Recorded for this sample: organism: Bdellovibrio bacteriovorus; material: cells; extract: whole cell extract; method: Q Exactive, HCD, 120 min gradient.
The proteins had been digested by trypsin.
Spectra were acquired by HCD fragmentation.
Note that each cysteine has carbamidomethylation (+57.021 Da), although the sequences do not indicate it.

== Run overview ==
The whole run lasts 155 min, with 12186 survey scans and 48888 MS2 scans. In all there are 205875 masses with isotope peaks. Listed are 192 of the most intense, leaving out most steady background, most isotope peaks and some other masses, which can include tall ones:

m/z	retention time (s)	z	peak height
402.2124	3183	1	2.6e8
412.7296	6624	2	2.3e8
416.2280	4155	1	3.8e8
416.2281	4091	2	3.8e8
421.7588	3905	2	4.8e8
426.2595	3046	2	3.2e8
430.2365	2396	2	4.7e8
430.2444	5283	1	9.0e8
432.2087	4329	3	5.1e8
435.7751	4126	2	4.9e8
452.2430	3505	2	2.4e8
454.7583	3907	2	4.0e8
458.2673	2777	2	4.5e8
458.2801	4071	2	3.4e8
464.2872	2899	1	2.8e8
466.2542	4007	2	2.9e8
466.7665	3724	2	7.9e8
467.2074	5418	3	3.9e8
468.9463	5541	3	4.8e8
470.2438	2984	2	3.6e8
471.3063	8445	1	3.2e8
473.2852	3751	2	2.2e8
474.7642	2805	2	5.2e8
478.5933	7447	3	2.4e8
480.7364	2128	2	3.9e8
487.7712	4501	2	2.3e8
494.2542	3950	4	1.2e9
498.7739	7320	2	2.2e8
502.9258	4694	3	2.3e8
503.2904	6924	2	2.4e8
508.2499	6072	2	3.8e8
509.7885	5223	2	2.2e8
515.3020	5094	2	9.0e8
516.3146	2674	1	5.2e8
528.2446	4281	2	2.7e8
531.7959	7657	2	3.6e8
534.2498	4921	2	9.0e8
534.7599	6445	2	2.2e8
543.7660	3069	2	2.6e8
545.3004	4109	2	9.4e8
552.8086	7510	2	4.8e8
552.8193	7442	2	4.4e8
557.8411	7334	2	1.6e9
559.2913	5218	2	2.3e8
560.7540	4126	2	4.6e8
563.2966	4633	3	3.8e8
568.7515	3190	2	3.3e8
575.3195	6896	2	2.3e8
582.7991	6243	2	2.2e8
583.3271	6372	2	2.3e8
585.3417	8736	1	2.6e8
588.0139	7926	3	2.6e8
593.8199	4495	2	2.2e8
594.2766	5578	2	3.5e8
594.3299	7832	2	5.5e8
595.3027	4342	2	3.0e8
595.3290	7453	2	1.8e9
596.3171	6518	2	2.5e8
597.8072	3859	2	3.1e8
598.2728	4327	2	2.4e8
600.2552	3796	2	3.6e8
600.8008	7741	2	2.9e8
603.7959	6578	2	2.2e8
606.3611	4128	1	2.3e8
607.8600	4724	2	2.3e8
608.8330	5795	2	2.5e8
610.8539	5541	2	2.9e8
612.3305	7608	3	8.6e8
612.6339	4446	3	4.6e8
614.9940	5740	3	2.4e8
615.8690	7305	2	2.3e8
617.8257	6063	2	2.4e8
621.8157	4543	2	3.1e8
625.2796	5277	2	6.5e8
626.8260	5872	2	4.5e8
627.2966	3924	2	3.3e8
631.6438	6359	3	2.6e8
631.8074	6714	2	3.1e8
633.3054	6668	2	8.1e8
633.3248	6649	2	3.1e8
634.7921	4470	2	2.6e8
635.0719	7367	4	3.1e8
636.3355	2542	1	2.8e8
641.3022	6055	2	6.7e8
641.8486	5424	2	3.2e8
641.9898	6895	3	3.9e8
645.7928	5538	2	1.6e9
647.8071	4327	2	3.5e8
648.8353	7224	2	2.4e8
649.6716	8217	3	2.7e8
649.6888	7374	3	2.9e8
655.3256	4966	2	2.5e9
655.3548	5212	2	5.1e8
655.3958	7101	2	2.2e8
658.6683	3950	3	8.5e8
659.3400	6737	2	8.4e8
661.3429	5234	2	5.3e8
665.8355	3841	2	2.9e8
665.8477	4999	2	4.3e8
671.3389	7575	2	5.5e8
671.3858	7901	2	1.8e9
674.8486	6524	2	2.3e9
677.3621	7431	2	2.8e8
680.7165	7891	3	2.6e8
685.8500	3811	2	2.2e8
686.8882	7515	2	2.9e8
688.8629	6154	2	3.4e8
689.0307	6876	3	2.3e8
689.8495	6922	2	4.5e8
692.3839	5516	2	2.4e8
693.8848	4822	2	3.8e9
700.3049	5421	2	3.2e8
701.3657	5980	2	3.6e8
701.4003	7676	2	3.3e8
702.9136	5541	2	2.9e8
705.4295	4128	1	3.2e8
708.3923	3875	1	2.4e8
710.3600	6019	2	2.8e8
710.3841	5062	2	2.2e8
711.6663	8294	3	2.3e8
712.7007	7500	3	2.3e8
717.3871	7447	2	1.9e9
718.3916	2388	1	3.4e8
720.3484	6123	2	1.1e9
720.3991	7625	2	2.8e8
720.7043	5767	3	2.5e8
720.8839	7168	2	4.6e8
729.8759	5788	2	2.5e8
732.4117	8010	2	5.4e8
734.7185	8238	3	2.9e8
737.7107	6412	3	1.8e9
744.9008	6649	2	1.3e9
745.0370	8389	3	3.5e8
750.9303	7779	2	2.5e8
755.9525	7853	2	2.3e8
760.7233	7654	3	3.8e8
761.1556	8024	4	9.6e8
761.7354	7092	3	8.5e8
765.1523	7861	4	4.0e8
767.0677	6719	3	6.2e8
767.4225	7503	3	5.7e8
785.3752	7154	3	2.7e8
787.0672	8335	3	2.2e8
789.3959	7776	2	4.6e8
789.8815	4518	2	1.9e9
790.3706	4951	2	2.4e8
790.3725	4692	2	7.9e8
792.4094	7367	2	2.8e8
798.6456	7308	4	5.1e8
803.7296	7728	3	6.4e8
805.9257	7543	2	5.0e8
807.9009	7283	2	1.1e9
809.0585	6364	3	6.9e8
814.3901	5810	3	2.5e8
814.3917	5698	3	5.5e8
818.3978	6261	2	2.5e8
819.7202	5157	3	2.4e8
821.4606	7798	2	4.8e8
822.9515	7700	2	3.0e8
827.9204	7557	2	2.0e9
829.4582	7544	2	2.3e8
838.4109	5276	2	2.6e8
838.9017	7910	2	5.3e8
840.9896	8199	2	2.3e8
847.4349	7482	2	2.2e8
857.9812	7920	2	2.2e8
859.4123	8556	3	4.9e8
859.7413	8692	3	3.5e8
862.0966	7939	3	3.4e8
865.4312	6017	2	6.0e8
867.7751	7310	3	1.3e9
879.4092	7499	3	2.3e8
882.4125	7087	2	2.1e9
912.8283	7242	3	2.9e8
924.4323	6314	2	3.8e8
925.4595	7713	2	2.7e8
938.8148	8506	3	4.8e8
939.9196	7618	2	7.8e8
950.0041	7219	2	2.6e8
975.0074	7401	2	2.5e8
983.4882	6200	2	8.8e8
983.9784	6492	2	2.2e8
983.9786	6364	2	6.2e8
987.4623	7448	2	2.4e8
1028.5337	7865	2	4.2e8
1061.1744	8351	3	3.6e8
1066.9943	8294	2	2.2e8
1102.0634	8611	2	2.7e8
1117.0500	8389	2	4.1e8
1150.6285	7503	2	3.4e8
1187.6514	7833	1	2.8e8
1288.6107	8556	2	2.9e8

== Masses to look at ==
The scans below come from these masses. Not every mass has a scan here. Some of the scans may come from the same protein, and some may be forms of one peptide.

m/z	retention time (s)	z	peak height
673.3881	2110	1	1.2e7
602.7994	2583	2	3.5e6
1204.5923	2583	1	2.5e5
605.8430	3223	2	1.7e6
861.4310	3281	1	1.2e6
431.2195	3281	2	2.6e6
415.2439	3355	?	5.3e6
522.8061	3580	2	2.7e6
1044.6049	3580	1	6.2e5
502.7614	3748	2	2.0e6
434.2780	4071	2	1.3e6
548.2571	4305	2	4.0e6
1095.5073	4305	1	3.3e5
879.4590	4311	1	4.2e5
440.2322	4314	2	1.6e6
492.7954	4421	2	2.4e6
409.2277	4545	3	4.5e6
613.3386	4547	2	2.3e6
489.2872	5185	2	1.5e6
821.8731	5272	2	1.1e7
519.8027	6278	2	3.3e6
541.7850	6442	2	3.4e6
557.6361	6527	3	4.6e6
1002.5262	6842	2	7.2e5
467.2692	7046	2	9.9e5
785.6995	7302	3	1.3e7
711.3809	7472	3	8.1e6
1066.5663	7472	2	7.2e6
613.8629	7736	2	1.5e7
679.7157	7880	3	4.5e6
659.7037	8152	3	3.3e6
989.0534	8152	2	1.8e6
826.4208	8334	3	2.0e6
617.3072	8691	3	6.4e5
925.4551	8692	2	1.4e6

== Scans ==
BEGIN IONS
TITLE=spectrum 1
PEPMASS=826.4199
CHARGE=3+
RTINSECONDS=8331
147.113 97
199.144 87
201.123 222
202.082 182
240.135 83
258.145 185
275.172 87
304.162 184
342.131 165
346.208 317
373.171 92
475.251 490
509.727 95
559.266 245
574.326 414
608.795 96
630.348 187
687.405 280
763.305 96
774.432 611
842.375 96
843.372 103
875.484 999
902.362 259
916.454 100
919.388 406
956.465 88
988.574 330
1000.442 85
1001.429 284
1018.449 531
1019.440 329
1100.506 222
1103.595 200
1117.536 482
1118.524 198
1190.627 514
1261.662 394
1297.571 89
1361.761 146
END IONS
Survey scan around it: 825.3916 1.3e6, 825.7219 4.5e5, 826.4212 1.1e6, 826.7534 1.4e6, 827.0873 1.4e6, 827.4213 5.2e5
Interpretation: SNEGVM[Oxidation]EGVVVVASDITSLVEAQK [0.99]
Matched peaks: {"147.11": "y1", "275.17": "y2", "346.21": "y3", "475.25": "y4", "574.33": "y5", "687.41": "y6", "774.43": "y7", "875.48": "y8", "988.57": "y9", "1103.60": "y10", "1190.63": "y11", "1261.66": "y12", "202.08": "b2", "763.31": "b7", "919.39": "b9", "1018.45": "b10", "1117.54": "b11", "258.15": "y2-NH3", "902.36": "b9-NH3", "1000.44": "b10-H2O", "1001.43": "b10-NH3", "1100.51": "b11-NH3", "199.14": "internal VV", "201.12": "internal SL", "373.17": "internal VASD"}

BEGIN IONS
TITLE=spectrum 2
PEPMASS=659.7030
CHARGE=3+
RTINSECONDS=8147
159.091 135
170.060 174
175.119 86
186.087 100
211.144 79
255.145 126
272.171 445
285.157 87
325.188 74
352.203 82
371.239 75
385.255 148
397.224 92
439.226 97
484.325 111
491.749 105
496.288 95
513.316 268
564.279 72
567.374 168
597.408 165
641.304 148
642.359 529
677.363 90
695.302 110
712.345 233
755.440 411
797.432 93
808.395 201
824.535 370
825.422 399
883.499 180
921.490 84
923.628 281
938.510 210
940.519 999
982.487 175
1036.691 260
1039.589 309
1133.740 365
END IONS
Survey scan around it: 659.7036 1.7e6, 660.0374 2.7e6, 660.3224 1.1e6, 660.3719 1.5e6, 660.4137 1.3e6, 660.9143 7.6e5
Interpretation: MPNLNAALIVGQLEQLPR [0.99]
Matched peaks: {"175.12": "y1", "272.17": "y2", "385.26": "y3", "513.32": "y4", "642.36": "y5", "755.44": "y6", "883.50": "y7", "940.52": "y8", "1039.59": "y9", "641.30": "b6", "712.35": "b7", "825.42": "b8", "938.51": "b9", "255.15": "y2-NH3", "496.29": "y4-NH3", "808.40": "b8-NH3", "921.49": "b9-NH3", "797.43": "a8", "186.09": "internal NA", "211.14": "internal LP", "285.16": "internal VGQ", "325.19": "internal PNL", "439.23": "internal PNLN"}

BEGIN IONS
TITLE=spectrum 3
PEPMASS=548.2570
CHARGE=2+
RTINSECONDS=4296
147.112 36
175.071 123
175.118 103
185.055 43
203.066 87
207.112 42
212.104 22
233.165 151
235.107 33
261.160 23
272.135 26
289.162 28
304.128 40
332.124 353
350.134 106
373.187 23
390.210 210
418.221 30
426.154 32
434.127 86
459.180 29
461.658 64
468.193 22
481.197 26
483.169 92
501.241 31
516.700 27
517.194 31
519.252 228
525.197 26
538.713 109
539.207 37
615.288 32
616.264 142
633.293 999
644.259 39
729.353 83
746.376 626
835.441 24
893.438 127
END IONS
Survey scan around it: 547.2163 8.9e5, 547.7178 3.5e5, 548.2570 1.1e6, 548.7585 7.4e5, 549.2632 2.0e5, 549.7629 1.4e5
Interpretation: DSFLNETNR [0.99]
Matched peaks: {"175.12": "y1", "289.16": "y2", "390.21": "y3", "519.25": "y4", "633.29": "y5", "746.38": "y6", "893.44": "y7", "203.07": "b2", "350.13": "b3", "272.14": "y2-NH3", "373.19": "y3-NH3", "501.24": "y4-H2O", "615.29": "y5-H2O", "616.26": "y5-NH3", "729.35": "y6-NH3", "185.06": "b2-H2O", "332.12": "b3-H2O", "175.07": "a2", "207.11": "internal SF-CO", "233.17": "internal FL-CO", "235.11": "internal SF", "261.16": "internal FL", "459.18": "internal NETN"}

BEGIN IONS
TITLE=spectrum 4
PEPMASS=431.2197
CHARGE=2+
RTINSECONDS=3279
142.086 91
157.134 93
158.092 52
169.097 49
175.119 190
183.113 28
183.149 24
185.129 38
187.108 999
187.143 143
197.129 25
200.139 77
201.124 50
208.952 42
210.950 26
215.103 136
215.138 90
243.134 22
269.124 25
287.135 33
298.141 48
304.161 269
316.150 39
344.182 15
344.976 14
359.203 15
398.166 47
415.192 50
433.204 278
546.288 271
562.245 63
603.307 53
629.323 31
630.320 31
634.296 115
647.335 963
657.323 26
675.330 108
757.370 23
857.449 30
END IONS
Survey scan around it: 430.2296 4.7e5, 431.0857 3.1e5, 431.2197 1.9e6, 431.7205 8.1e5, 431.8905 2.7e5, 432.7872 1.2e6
Interpretation: DVTLEER [0.99]
Matched peaks: {"175.12": "y1", "304.16": "y2", "433.20": "y3", "546.29": "y4", "647.34": "y5", "215.10": "b2", "316.15": "b3", "158.09": "y1-NH3", "287.14": "y2-NH3", "415.19": "y3-H2O", "629.32": "y5-H2O", "298.14": "b3-H2O", "187.11": "a2", "183.11": "internal VT-H2O", "187.14": "internal TL-CO", "197.13": "internal TL-H2O", "201.12": "internal VT", "215.14": "internal TL", "243.13": "internal LE", "344.18": "internal TLE"}

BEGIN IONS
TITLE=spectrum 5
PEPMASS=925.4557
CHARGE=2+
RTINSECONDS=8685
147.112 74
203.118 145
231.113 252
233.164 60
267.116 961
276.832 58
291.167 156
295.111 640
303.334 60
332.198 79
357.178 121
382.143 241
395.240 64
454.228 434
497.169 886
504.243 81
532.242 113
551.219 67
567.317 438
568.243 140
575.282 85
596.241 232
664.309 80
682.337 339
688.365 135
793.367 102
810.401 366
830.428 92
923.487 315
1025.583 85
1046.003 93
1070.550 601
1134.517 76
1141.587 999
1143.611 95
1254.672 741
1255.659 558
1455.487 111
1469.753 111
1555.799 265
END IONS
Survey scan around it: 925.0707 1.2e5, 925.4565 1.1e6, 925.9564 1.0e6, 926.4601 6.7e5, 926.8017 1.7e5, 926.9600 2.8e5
Interpretation: M[Oxidation]FSDVIAFIQDLYGSK [0.99]
Matched peaks: {"147.11": "y1", "291.17": "y3", "454.23": "y4", "567.32": "y5", "682.34": "y6", "810.40": "y7", "923.49": "y8", "1070.55": "y9", "1141.59": "y10", "1254.67": "y11", "1555.80": "y14", "295.11": "b2", "382.14": "b3", "497.17": "b4", "596.24": "b5", "793.37": "y7-NH3", "231.11": "b2-CH4SO", "532.24": "b5-CH4SO", "267.12": "a2", "568.24": "a5", "332.20": "internal IAF", "357.18": "internal IQD", "504.24": "internal FIQD"}

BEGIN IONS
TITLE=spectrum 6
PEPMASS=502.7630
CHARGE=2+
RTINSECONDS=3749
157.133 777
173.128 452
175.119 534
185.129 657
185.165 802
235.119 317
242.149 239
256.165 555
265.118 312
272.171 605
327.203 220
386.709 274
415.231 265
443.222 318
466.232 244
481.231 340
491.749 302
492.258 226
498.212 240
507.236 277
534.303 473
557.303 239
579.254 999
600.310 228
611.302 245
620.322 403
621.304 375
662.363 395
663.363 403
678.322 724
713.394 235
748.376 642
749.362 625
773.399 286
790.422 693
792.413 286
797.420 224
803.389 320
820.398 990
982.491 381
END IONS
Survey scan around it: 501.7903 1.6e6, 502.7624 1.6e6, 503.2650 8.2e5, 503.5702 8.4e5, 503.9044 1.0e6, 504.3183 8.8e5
Interpretation: ALAAVGSMER [0.99]
Matched peaks: {"175.12": "y1", "579.25": "y5", "678.32": "y6", "749.36": "y7", "820.40": "y8", "185.13": "b2", "256.17": "b3", "327.20": "b4", "157.13": "a2", "242.15": "internal AAV"}
Probable second peptide in the scan: YEAYPHQLSGGMR, 3+, precursor 503.57. Ions: y5 507.24, y6 620.32, y7 748.38, y9 982.49

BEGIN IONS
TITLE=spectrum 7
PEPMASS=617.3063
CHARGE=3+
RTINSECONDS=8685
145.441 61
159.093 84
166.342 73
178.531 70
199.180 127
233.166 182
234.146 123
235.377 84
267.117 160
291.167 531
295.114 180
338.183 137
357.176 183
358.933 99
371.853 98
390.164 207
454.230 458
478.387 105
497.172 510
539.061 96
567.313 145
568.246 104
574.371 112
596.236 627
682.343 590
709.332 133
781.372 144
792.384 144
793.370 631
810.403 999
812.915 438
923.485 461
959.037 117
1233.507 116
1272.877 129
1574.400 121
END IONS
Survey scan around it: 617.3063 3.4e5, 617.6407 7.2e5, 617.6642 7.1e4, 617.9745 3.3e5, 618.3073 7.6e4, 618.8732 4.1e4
Same neutral mass as scan 5, at another charge and at about the same time. The peaks in common include that scan's b4, b5, y3, y4, y5, y6, y7 and y8.
Interpretation: M[Oxidation]FSDVIAFIQDLYGSK [0.99]
Matched peaks: {"234.15": "y2", "291.17": "y3", "454.23": "y4", "567.31": "y5", "682.34": "y6", "810.40": "y7", "923.49": "y8", "295.11": "b2", "497.17": "b4", "596.24": "b5", "709.33": "b6", "792.38": "y7-H2O", "793.37": "y7-NH3", "267.12": "a2", "568.25": "a5", "357.18": "internal IQD"}

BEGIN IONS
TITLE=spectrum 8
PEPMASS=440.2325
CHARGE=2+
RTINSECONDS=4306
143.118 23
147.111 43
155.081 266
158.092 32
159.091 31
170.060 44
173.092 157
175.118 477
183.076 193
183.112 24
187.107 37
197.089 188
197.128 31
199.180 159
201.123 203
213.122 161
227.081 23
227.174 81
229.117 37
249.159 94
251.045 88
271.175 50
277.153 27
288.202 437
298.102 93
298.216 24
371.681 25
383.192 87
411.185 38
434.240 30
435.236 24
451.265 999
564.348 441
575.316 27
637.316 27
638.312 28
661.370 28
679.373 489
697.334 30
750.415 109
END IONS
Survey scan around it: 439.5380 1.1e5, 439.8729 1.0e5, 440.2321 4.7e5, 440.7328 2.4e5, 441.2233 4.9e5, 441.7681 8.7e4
Interpretation: EADLYLR [0.99]
Matched peaks: {"175.12": "y1", "288.20": "y2", "451.27": "y3", "564.35": "y4", "679.37": "y5", "750.42": "y6", "158.09": "y1-NH3", "271.18": "y2-NH3", "434.24": "y3-NH3", "661.37": "y5-H2O", "183.08": "b2-H2O", "298.10": "b3-H2O", "411.19": "b4-H2O", "173.09": "a2", "201.12": "internal DL-CO", "229.12": "internal DL", "249.16": "internal LY-CO", "277.15": "internal LY"}

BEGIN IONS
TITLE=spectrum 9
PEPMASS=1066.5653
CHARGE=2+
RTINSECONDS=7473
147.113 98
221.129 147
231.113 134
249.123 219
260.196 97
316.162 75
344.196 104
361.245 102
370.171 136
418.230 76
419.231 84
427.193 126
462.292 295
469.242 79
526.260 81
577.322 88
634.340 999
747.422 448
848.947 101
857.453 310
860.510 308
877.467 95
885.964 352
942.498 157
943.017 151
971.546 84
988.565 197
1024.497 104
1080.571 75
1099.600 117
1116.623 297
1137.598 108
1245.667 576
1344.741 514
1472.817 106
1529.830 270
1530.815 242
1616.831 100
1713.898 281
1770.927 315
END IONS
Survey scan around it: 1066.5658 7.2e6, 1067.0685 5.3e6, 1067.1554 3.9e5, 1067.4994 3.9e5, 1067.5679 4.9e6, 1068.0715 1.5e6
Interpretation: FTIGPSGQVEQQLIGDTTLK [0.99]
Matched peaks: {"147.11": "y1", "260.20": "y2", "361.25": "y3", "462.29": "y4", "577.32": "y5", "634.34": "y6", "747.42": "y7", "860.51": "y8", "988.57": "y9", "1116.62": "y10", "1245.67": "y11", "1344.74": "y12", "1529.83": "y14", "1616.83": "y15", "1713.90": "y16", "857.45": "y16²⁺", "1770.93": "y17", "885.96": "y17²⁺", "942.50": "y18²⁺", "249.12": "b2", "419.23": "b4", "971.55": "y9-NH3", "1099.60": "y10-NH3", "848.95": "y16-NH3²⁺", "231.11": "b2-H2O", "344.20": "b3-H2O", "221.13": "a2", "370.17": "internal PSGQ", "469.24": "internal PSGQV"}

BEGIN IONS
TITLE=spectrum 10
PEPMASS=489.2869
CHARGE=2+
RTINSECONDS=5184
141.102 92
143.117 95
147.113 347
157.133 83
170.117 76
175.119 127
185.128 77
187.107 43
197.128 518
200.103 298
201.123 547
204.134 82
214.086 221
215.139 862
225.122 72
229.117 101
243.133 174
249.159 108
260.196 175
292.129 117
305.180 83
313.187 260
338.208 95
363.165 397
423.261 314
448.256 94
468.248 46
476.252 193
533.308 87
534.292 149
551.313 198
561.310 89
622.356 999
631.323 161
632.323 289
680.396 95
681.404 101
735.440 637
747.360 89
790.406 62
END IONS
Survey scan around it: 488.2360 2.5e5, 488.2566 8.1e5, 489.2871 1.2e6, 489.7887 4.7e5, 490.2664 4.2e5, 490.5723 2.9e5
Interpretation: EIIAQYIK [0.99]
Matched peaks: {"147.11": "y1", "260.20": "y2", "423.26": "y3", "551.31": "y4", "622.36": "y5", "735.44": "y6", "243.13": "b2", "533.31": "y4-H2O", "534.29": "y4-NH3", "225.12": "b2-H2O", "338.21": "b3-H2O", "215.14": "a2", "157.13": "internal IA-CO", "185.13": "internal IA", "200.10": "internal AQ", "292.13": "internal QY", "313.19": "internal IAQ", "363.17": "internal AQY", "476.25": "internal IAQY"}

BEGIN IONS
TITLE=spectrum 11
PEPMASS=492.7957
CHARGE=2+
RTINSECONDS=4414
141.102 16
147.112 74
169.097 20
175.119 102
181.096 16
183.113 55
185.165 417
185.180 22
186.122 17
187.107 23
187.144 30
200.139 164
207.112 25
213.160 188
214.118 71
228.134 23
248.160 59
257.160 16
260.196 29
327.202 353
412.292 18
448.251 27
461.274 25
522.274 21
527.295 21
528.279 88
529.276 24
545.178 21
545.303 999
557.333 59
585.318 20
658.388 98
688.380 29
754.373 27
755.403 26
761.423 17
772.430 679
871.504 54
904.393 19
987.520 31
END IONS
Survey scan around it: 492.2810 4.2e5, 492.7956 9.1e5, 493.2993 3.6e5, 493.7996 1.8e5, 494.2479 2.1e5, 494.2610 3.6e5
Interpretation: LVNIPSSVR [0.90]; else IVNIPSSVR [0.10]
The I/L forms fit the peaks equally well.
Matched peaks for the leading candidate: {"175.12": "y1", "448.25": "y4", "545.30": "y5", "658.39": "y6", "772.43": "y7", "871.50": "y8", "213.16": "b2", "327.20": "b3", "257.16": "y2-NH3", "527.30": "y5-H2O", "528.28": "y5-NH3", "755.40": "y7-NH3", "185.17": "a2", "169.10": "internal SV-H2O", "186.12": "internal VN-CO", "187.11": "internal SV", "200.14": "internal NI-CO", "214.12": "internal VN", "228.13": "internal NI"}

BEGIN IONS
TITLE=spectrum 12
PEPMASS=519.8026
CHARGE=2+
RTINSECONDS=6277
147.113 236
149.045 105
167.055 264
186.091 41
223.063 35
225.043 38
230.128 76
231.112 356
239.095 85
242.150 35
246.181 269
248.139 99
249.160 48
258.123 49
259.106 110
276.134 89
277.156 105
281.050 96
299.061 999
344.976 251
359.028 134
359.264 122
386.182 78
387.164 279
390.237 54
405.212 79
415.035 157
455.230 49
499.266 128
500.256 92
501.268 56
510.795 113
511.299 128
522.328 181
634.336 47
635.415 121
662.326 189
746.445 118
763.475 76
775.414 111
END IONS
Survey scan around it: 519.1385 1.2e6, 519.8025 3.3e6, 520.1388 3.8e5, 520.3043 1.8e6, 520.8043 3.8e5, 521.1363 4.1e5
Interpretation: QFQLYIVK [0.99]
Matched peaks: {"147.11": "y1", "246.18": "y2", "359.26": "y3", "522.33": "y4", "635.42": "y5", "763.48": "y6", "276.13": "b2", "746.45": "y6-NH3", "258.12": "b2-H2O", "259.11": "b2-NH3", "386.18": "b3-H2O", "387.16": "b3-NH3", "499.27": "b4-H2O", "662.33": "b5-H2O", "775.41": "b6-H2O", "248.14": "a2", "510.80": "precursor-H2O²⁺", "242.15": "internal QL", "249.16": "internal LY-CO", "277.16": "internal LY", "390.24": "internal LYI", "405.21": "internal QLY", "511.30": "precursor-H2O²⁺ 13C"}

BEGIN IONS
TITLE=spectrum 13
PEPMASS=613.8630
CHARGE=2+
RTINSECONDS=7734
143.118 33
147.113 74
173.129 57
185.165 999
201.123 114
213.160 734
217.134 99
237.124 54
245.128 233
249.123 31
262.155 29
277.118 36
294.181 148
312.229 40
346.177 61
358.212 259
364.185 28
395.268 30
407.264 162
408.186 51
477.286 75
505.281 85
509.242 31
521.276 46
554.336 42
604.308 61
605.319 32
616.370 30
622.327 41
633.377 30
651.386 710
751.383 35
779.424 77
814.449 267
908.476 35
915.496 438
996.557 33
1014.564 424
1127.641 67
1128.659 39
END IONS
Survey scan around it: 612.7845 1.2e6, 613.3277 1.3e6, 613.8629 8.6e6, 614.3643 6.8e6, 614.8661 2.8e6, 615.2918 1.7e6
Interpretation: VLVTYPFLFK [0.99]
Matched peaks: {"147.11": "y1", "294.18": "y2", "407.26": "y3", "554.34": "y4", "651.39": "y5", "814.45": "y6", "915.50": "y7", "1014.56": "y8", "1127.64": "y9", "213.16": "b2", "312.23": "b3", "996.56": "y8-H2O", "395.27": "b4-H2O", "185.17": "a2", "173.13": "internal VT-CO", "201.12": "internal VT", "217.13": "internal PF-CO", "245.13": "internal PF", "346.18": "internal VTY-H2O", "358.21": "internal PFL", "364.19": "internal VTY", "505.28": "internal PFLF", "509.24": "internal TYPF", "521.28": "internal YPFL"}

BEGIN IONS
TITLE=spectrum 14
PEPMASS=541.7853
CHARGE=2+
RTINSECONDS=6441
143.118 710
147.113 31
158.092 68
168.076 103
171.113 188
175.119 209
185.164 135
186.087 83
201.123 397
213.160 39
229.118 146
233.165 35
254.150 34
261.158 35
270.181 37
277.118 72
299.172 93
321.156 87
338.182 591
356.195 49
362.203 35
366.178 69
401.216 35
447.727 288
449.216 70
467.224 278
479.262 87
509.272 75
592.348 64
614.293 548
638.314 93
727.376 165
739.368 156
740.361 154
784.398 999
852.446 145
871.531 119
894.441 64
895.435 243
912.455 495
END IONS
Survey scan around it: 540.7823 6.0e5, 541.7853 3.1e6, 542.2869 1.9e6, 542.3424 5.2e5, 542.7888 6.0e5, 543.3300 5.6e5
Interpretation: GIQGLFEYR [0.99]
Matched peaks: {"175.12": "y1", "338.18": "y2", "467.22": "y3", "614.29": "y4", "727.38": "y5", "784.40": "y6", "912.46": "y7", "171.11": "b2", "299.17": "b3", "356.20": "b4", "158.09": "y1-NH3", "321.16": "y2-NH3", "449.22": "y3-H2O", "894.44": "y7-H2O", "895.44": "y7-NH3", "447.73": "y7-H2O²⁺", "143.12": "a2", "186.09": "internal QG", "233.17": "internal LF-CO", "261.16": "internal LF", "277.12": "internal FE"}
Probable second peptide in the scan: DIITEFGGTK, 2+, precursor 540.78. Ions: y1 147.11, b2 229.12, y4 362.20, y5 509.27, y6 638.31, y8 852.45

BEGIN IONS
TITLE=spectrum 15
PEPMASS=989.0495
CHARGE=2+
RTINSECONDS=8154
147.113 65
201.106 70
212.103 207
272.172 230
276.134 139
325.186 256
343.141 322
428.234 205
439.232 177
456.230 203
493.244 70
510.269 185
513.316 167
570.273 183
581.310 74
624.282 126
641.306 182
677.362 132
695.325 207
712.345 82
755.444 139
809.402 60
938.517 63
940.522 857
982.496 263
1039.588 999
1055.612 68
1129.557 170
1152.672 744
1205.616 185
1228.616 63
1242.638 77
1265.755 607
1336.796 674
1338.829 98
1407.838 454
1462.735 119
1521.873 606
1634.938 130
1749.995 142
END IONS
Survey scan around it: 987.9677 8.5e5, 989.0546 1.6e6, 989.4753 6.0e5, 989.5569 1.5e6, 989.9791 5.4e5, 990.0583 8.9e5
Same neutral mass as scan 2, in a different charge state and at about the same time. Shared peaks include that scan's b6, b7, b9, y2, y4, y6, y8 and y9.
Interpretation: MPNLNAALIVGQLEQLPR [0.99]
Matched peaks: {"272.17": "y2", "513.32": "y4", "755.44": "y6", "940.52": "y8", "1039.59": "y9", "1152.67": "y10", "1265.76": "y11", "1336.80": "y12", "1407.84": "y13", "1521.87": "y14", "1634.94": "y15", "343.14": "b3", "456.23": "b4", "570.27": "b5", "641.31": "b6", "712.35": "b7", "938.52": "b9", "624.28": "b6-NH3", "695.33": "b7-NH3", "1205.62": "b12-NH3", "201.11": "a2", "428.23": "a4", "212.10": "internal PN", "325.19": "internal PNL", "439.23": "internal PNLN", "510.27": "internal PNLNA"}
Probable second peptide in the scan: ADSLEGYLFPETYMLTK, 2+, precursor 989.48. Ions: y1 147.11, y8 982.50, y9 1129.56, y10 1242.64, y12 1462.74

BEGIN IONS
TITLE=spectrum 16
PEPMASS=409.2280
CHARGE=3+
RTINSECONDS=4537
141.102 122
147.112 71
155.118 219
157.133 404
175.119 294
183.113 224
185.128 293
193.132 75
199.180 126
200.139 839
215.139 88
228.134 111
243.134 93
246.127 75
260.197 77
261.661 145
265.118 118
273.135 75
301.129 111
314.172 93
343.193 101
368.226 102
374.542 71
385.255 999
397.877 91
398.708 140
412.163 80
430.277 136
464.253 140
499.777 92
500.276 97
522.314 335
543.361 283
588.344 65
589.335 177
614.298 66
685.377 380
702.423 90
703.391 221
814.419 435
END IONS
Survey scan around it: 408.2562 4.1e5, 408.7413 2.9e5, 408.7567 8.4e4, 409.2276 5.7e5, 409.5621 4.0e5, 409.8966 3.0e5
Interpretation: NIALEYHPLR [0.99]
Matched peaks: {"175.12": "y1", "385.26": "y3", "193.13": "y3²⁺", "522.31": "y4", "261.66": "y4²⁺", "685.38": "y5", "343.19": "y5²⁺", "814.42": "y6", "464.25": "y7²⁺", "499.78": "y8²⁺", "228.13": "b2", "368.23": "y3-NH3", "398.71": "y6-H2O²⁺", "200.14": "a2", "157.13": "internal IA-CO", "185.13": "internal IA", "215.14": "internal LE-CO", "243.13": "internal LE", "273.14": "internal YH-CO", "301.13": "internal YH", "314.17": "internal ALE", "500.28": "y8²⁺ 13C"}

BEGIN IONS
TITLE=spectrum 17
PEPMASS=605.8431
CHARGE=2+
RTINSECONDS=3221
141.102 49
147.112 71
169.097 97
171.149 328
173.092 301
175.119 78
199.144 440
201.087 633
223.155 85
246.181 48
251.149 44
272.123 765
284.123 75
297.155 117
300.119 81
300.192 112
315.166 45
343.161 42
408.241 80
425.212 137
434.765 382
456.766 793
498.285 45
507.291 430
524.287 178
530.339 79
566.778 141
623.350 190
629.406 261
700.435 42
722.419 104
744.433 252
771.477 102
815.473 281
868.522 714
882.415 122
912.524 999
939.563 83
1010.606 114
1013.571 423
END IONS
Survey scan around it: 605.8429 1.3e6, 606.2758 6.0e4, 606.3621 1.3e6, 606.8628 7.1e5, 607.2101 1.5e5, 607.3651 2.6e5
Interpretation: AEAAPAQQVVVK [0.99]
Matched peaks: {"147.11": "y1", "246.18": "y2", "700.44": "y6", "771.48": "y7", "868.52": "y8", "434.77": "y8²⁺", "939.56": "y9", "1010.61": "y10", "201.09": "b2", "272.12": "b3", "343.16": "b4", "173.09": "a2", "315.17": "a4", "297.16": "internal PAQ", "425.21": "internal PAQQ", "524.29": "internal PAQQV", "623.35": "internal PAQQVV"}

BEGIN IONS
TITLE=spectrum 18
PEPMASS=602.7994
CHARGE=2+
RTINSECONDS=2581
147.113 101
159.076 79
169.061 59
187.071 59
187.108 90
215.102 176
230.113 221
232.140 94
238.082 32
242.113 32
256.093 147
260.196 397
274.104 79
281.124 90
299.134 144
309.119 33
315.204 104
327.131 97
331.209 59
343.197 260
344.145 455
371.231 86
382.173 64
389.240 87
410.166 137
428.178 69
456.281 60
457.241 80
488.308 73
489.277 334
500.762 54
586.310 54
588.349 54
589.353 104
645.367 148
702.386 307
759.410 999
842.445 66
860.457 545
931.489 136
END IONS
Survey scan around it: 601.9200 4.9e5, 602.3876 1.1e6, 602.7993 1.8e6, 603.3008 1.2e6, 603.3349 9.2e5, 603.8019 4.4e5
Interpretation: EGSATGGGVGTVGR [0.99]
Matched peaks: {"232.14": "y2", "331.21": "y3", "489.28": "y5", "588.35": "y6", "645.37": "y7", "702.39": "y8", "759.41": "y9", "860.46": "y10", "931.49": "y11", "187.07": "b2", "274.10": "b3", "842.45": "y10-H2O", "457.24": "y11-H2O²⁺", "500.76": "y12-H2O²⁺", "169.06": "b2-H2O", "256.09": "b3-H2O", "327.13": "b4-H2O", "428.18": "b5-H2O", "159.08": "a2", "230.11": "internal ATG"}

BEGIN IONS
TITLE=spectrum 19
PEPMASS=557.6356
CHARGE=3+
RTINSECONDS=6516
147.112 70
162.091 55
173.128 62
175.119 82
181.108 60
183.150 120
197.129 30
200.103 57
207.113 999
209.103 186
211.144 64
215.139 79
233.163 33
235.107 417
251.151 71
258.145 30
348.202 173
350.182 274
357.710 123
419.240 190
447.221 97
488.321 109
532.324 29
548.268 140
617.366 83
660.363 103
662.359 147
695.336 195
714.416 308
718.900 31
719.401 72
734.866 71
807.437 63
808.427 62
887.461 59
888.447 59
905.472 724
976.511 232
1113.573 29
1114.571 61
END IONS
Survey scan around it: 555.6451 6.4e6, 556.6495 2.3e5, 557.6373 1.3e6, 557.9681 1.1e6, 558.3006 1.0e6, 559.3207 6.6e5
Interpretation: SFIPLHAPIFTGNEK [0.99]
Matched peaks: {"147.11": "y1", "447.22": "y4", "548.27": "y5", "695.34": "y6", "808.43": "y7", "905.47": "y8", "976.51": "y9", "1113.57": "y10", "662.36": "y12²⁺", "718.90": "y13²⁺", "235.11": "b2", "348.20": "b6²⁺", "258.15": "y2-H2O", "887.46": "y8-H2O", "888.45": "y8-NH3", "207.11": "a2", "181.11": "internal HA-CO", "183.15": "internal IP-CO", "209.10": "internal HA", "211.14": "internal IP", "251.15": "internal LH", "419.24": "internal PLHA"}

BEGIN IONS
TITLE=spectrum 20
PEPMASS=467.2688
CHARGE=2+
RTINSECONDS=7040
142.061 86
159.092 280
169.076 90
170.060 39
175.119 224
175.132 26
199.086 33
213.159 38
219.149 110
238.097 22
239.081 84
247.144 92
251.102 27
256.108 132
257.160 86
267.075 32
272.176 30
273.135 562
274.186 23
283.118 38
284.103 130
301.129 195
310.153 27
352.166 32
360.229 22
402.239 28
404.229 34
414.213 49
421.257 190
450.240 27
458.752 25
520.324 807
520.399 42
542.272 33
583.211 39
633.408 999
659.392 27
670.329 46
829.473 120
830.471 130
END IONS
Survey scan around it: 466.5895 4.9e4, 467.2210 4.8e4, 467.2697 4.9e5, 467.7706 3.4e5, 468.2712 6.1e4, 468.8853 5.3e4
Interpretation: NWIVFVR [0.99]
Matched peaks: {"175.12": "y1", "274.19": "y2", "421.26": "y3", "520.32": "y4", "633.41": "y5", "301.13": "b2", "414.21": "b3", "257.16": "y2-NH3", "404.23": "y3-NH3", "283.12": "b2-H2O", "284.10": "b2-NH3", "273.14": "a2", "458.75": "precursor-NH3²⁺", "213.16": "internal IV", "219.15": "internal VF-CO", "247.14": "internal VF", "360.23": "internal IVF", "159.09": "immonium W"}

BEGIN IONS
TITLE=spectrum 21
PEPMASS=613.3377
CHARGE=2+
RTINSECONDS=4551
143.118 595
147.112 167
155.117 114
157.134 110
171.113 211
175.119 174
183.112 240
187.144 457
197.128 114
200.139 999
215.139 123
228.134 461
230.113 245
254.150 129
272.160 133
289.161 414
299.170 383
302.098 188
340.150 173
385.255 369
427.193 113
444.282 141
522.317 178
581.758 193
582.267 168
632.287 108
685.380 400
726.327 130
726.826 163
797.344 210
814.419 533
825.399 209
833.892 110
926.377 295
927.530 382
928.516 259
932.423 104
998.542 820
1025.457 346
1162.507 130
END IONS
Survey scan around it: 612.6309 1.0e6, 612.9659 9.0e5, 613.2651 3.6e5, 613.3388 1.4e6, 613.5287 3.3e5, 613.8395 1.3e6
The same neutral mass as scan 16, at another charge and at about the same time. The peaks in common include scan 16's b2, y1, y3, y4, y5 and y6.
Interpretation: NIALEYHPLR [0.99]
Matched peaks: {"175.12": "y1", "385.26": "y3", "522.32": "y4", "685.38": "y5", "814.42": "y6", "998.54": "y8", "228.13": "b2", "299.17": "b3", "200.14": "a2"}
Probable second peptide in the scan: GITISTTHVEYETDNR, 3+, precursor 612.63. Ions: b2 171.11, b3 272.16, y2 289.16, y6 797.34, y8 1025.46, y9 1162.51

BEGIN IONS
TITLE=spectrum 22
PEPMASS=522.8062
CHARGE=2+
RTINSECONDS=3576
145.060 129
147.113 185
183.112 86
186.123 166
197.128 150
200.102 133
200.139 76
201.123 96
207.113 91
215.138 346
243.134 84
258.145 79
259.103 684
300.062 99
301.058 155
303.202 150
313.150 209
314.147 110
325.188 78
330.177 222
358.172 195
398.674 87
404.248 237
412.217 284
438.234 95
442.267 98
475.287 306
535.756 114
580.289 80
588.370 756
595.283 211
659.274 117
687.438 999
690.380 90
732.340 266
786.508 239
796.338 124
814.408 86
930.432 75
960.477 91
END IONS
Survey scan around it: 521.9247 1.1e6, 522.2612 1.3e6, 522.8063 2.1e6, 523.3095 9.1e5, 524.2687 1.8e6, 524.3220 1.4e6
Interpretation: SGNVVIATGVK [0.99]
Matched peaks: {"147.11": "y1", "303.20": "y3", "404.25": "y4", "475.29": "y5", "588.37": "y6", "687.44": "y7", "786.51": "y8", "145.06": "b2", "259.10": "b3", "358.17": "b4", "442.27": "y9-NH3²⁺", "330.18": "a4", "258.15": "internal TGV"}

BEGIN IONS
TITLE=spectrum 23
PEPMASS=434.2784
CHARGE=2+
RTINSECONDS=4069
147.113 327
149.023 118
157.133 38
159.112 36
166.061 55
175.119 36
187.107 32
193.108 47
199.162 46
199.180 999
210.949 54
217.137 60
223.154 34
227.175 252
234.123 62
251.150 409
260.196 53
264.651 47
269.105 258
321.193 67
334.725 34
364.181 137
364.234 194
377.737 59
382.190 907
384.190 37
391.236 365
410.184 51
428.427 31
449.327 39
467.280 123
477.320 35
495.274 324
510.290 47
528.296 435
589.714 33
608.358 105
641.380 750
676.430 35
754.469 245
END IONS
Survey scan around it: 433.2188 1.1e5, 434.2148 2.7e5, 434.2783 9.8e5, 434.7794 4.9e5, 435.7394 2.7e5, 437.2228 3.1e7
Interpretation: LIIHMIK [0.99]
Matched peaks: {"147.11": "y1", "260.20": "y2", "391.24": "y3", "528.30": "y4", "264.65": "y4²⁺", "641.38": "y5", "321.19": "y5²⁺", "754.47": "y6", "377.74": "y6²⁺", "227.18": "b2", "477.32": "b4", "608.36": "b5", "199.18": "a2", "223.15": "internal IH-CO", "251.15": "internal IH", "269.11": "internal HM", "364.23": "internal IIH", "382.19": "internal IHM", "495.27": "internal IIHM"}

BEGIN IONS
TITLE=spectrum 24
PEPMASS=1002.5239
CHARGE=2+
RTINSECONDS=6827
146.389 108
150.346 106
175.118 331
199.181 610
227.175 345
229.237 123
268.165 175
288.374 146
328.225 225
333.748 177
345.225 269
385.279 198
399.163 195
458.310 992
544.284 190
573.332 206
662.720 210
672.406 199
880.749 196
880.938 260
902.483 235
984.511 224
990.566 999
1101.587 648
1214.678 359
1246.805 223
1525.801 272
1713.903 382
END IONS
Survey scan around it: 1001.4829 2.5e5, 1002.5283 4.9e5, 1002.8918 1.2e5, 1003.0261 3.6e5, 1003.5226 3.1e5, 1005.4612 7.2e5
Interpretation: IITSGGGGM[Oxidation]LVTNDVDLGIR [0.90]
Matched peaks: {"175.12": "y1", "345.23": "y3", "458.31": "y4", "573.33": "y5", "672.41": "y6", "1101.59": "y10", "1214.68": "y11", "227.18": "b2", "328.23": "b3", "1525.80": "y16-CH4SO", "880.94": "y18-NH3²⁺", "984.51": "b11-H2O", "199.18": "a2"}

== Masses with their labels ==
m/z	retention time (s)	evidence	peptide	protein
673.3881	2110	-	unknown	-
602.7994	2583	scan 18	EGSATGGGVGTVGR	AgmX/PglI C-terminal domain-containing protein (Q6MMZ3)
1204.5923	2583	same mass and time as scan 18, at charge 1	EGSATGGGVGTVGR	AgmX/PglI C-terminal domain-containing protein (Q6MMZ3)
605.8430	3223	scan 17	AEAAPAQQVVVK	AgmX/PglI C-terminal domain-containing protein (Q6MMZ3)
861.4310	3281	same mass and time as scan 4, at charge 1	DVTLEER	cheA
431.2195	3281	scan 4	DVTLEER	cheA
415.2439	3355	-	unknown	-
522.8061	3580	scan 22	SGNVVIATGVK	AgmX/PglI C-terminal domain-containing protein (Q6MMZ3)
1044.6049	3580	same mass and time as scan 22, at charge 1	SGNVVIATGVK	AgmX/PglI C-terminal domain-containing protein (Q6MMZ3)
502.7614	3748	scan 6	ALAAVGSMER	AgmX/PglI C-terminal domain-containing protein (Q6MMZ3)
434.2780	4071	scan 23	LIIHMIK	cheA
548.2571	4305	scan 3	DSFLNETNR	GDP-perosamine synthase (Q6MMF4)
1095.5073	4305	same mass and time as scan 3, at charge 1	DSFLNETNR	GDP-perosamine synthase (Q6MMF4)
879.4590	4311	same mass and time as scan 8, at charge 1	EADLYLR	AgmX/PglI C-terminal domain-containing protein (Q6MMZ3)
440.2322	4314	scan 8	EADLYLR	AgmX/PglI C-terminal domain-containing protein (Q6MMZ3)
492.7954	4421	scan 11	LVNIPSSVR	GDP-perosamine synthase (Q6MMF4)
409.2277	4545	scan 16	NIALEYHPLR	cheA
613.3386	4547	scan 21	NIALEYHPLR	cheA
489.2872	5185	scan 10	EIIAQYIK	AgmX/PglI C-terminal domain-containing protein (Q6MMZ3)
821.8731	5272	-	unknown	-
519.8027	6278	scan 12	QFQLYIVK	AgmX/PglI C-terminal domain-containing protein (Q6MMZ3)
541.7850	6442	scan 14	GIQGLFEYR	AgmX/PglI C-terminal domain-containing protein (Q6MMZ3)
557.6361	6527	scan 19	SFIPLHAPIFTGNEK	GDP-perosamine synthase (Q6MMF4)
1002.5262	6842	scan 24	IITSGGGGM[Oxidation]LVTNDVDLGIR	GDP-perosamine synthase (Q6MMF4)
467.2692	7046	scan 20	NWIVFVR	cheA
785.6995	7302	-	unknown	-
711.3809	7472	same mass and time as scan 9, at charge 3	FTIGPSGQVEQQLIGDTTLK	AgmX/PglI C-terminal domain-containing protein (Q6MMZ3)
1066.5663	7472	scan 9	FTIGPSGQVEQQLIGDTTLK	AgmX/PglI C-terminal domain-containing protein (Q6MMZ3)
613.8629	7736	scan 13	VLVTYPFLFK	AgmX/PglI C-terminal domain-containing protein (Q6MMZ3)
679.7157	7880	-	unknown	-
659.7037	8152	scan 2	MPNLNAALIVGQLEQLPR	GDP-perosamine synthase (Q6MMF4)
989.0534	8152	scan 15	MPNLNAALIVGQLEQLPR	GDP-perosamine synthase (Q6MMF4)
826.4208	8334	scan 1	SNEGVM[Oxidation]EGVVVVASDITSLVEAQK	cheA
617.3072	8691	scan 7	M[Oxidation]FSDVIAFIQDLYGSK	GDP-perosamine synthase (Q6MMF4)
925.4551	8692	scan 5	M[Oxidation]FSDVIAFIQDLYGSK	GDP-perosamine synthase (Q6MMF4)

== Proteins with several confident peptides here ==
- Scans 1, 4, 16, 20, 21 and 23: 5 peptides of histidine kinase (cheA, Q6MKI4). These scans cover residues 103-116, 254-287 and 298-304 of its 649 residues.
- Scans 2, 3, 5, 7, 11, 15, 19 and 24: 6 peptides of GDP-perosamine synthase (Bd1679, Q6MMF4). These scans cover residues 1-31, 215-234, 261-278, 326-334 and 370-378 of its 382 residues.
- Scans 6, 8, 9, 10, 12, 13, 14, 17, 18 and 22: 10 peptides of AgmX/PglI C-terminal domain-containing protein (Bd1476, Q6MMZ3). These scans cover residues 46-54, 100-106, 120-127, 252-263, 309-319, 328-337, 345-358, 396-403, 431-450 and 476-485 of its 488 residues.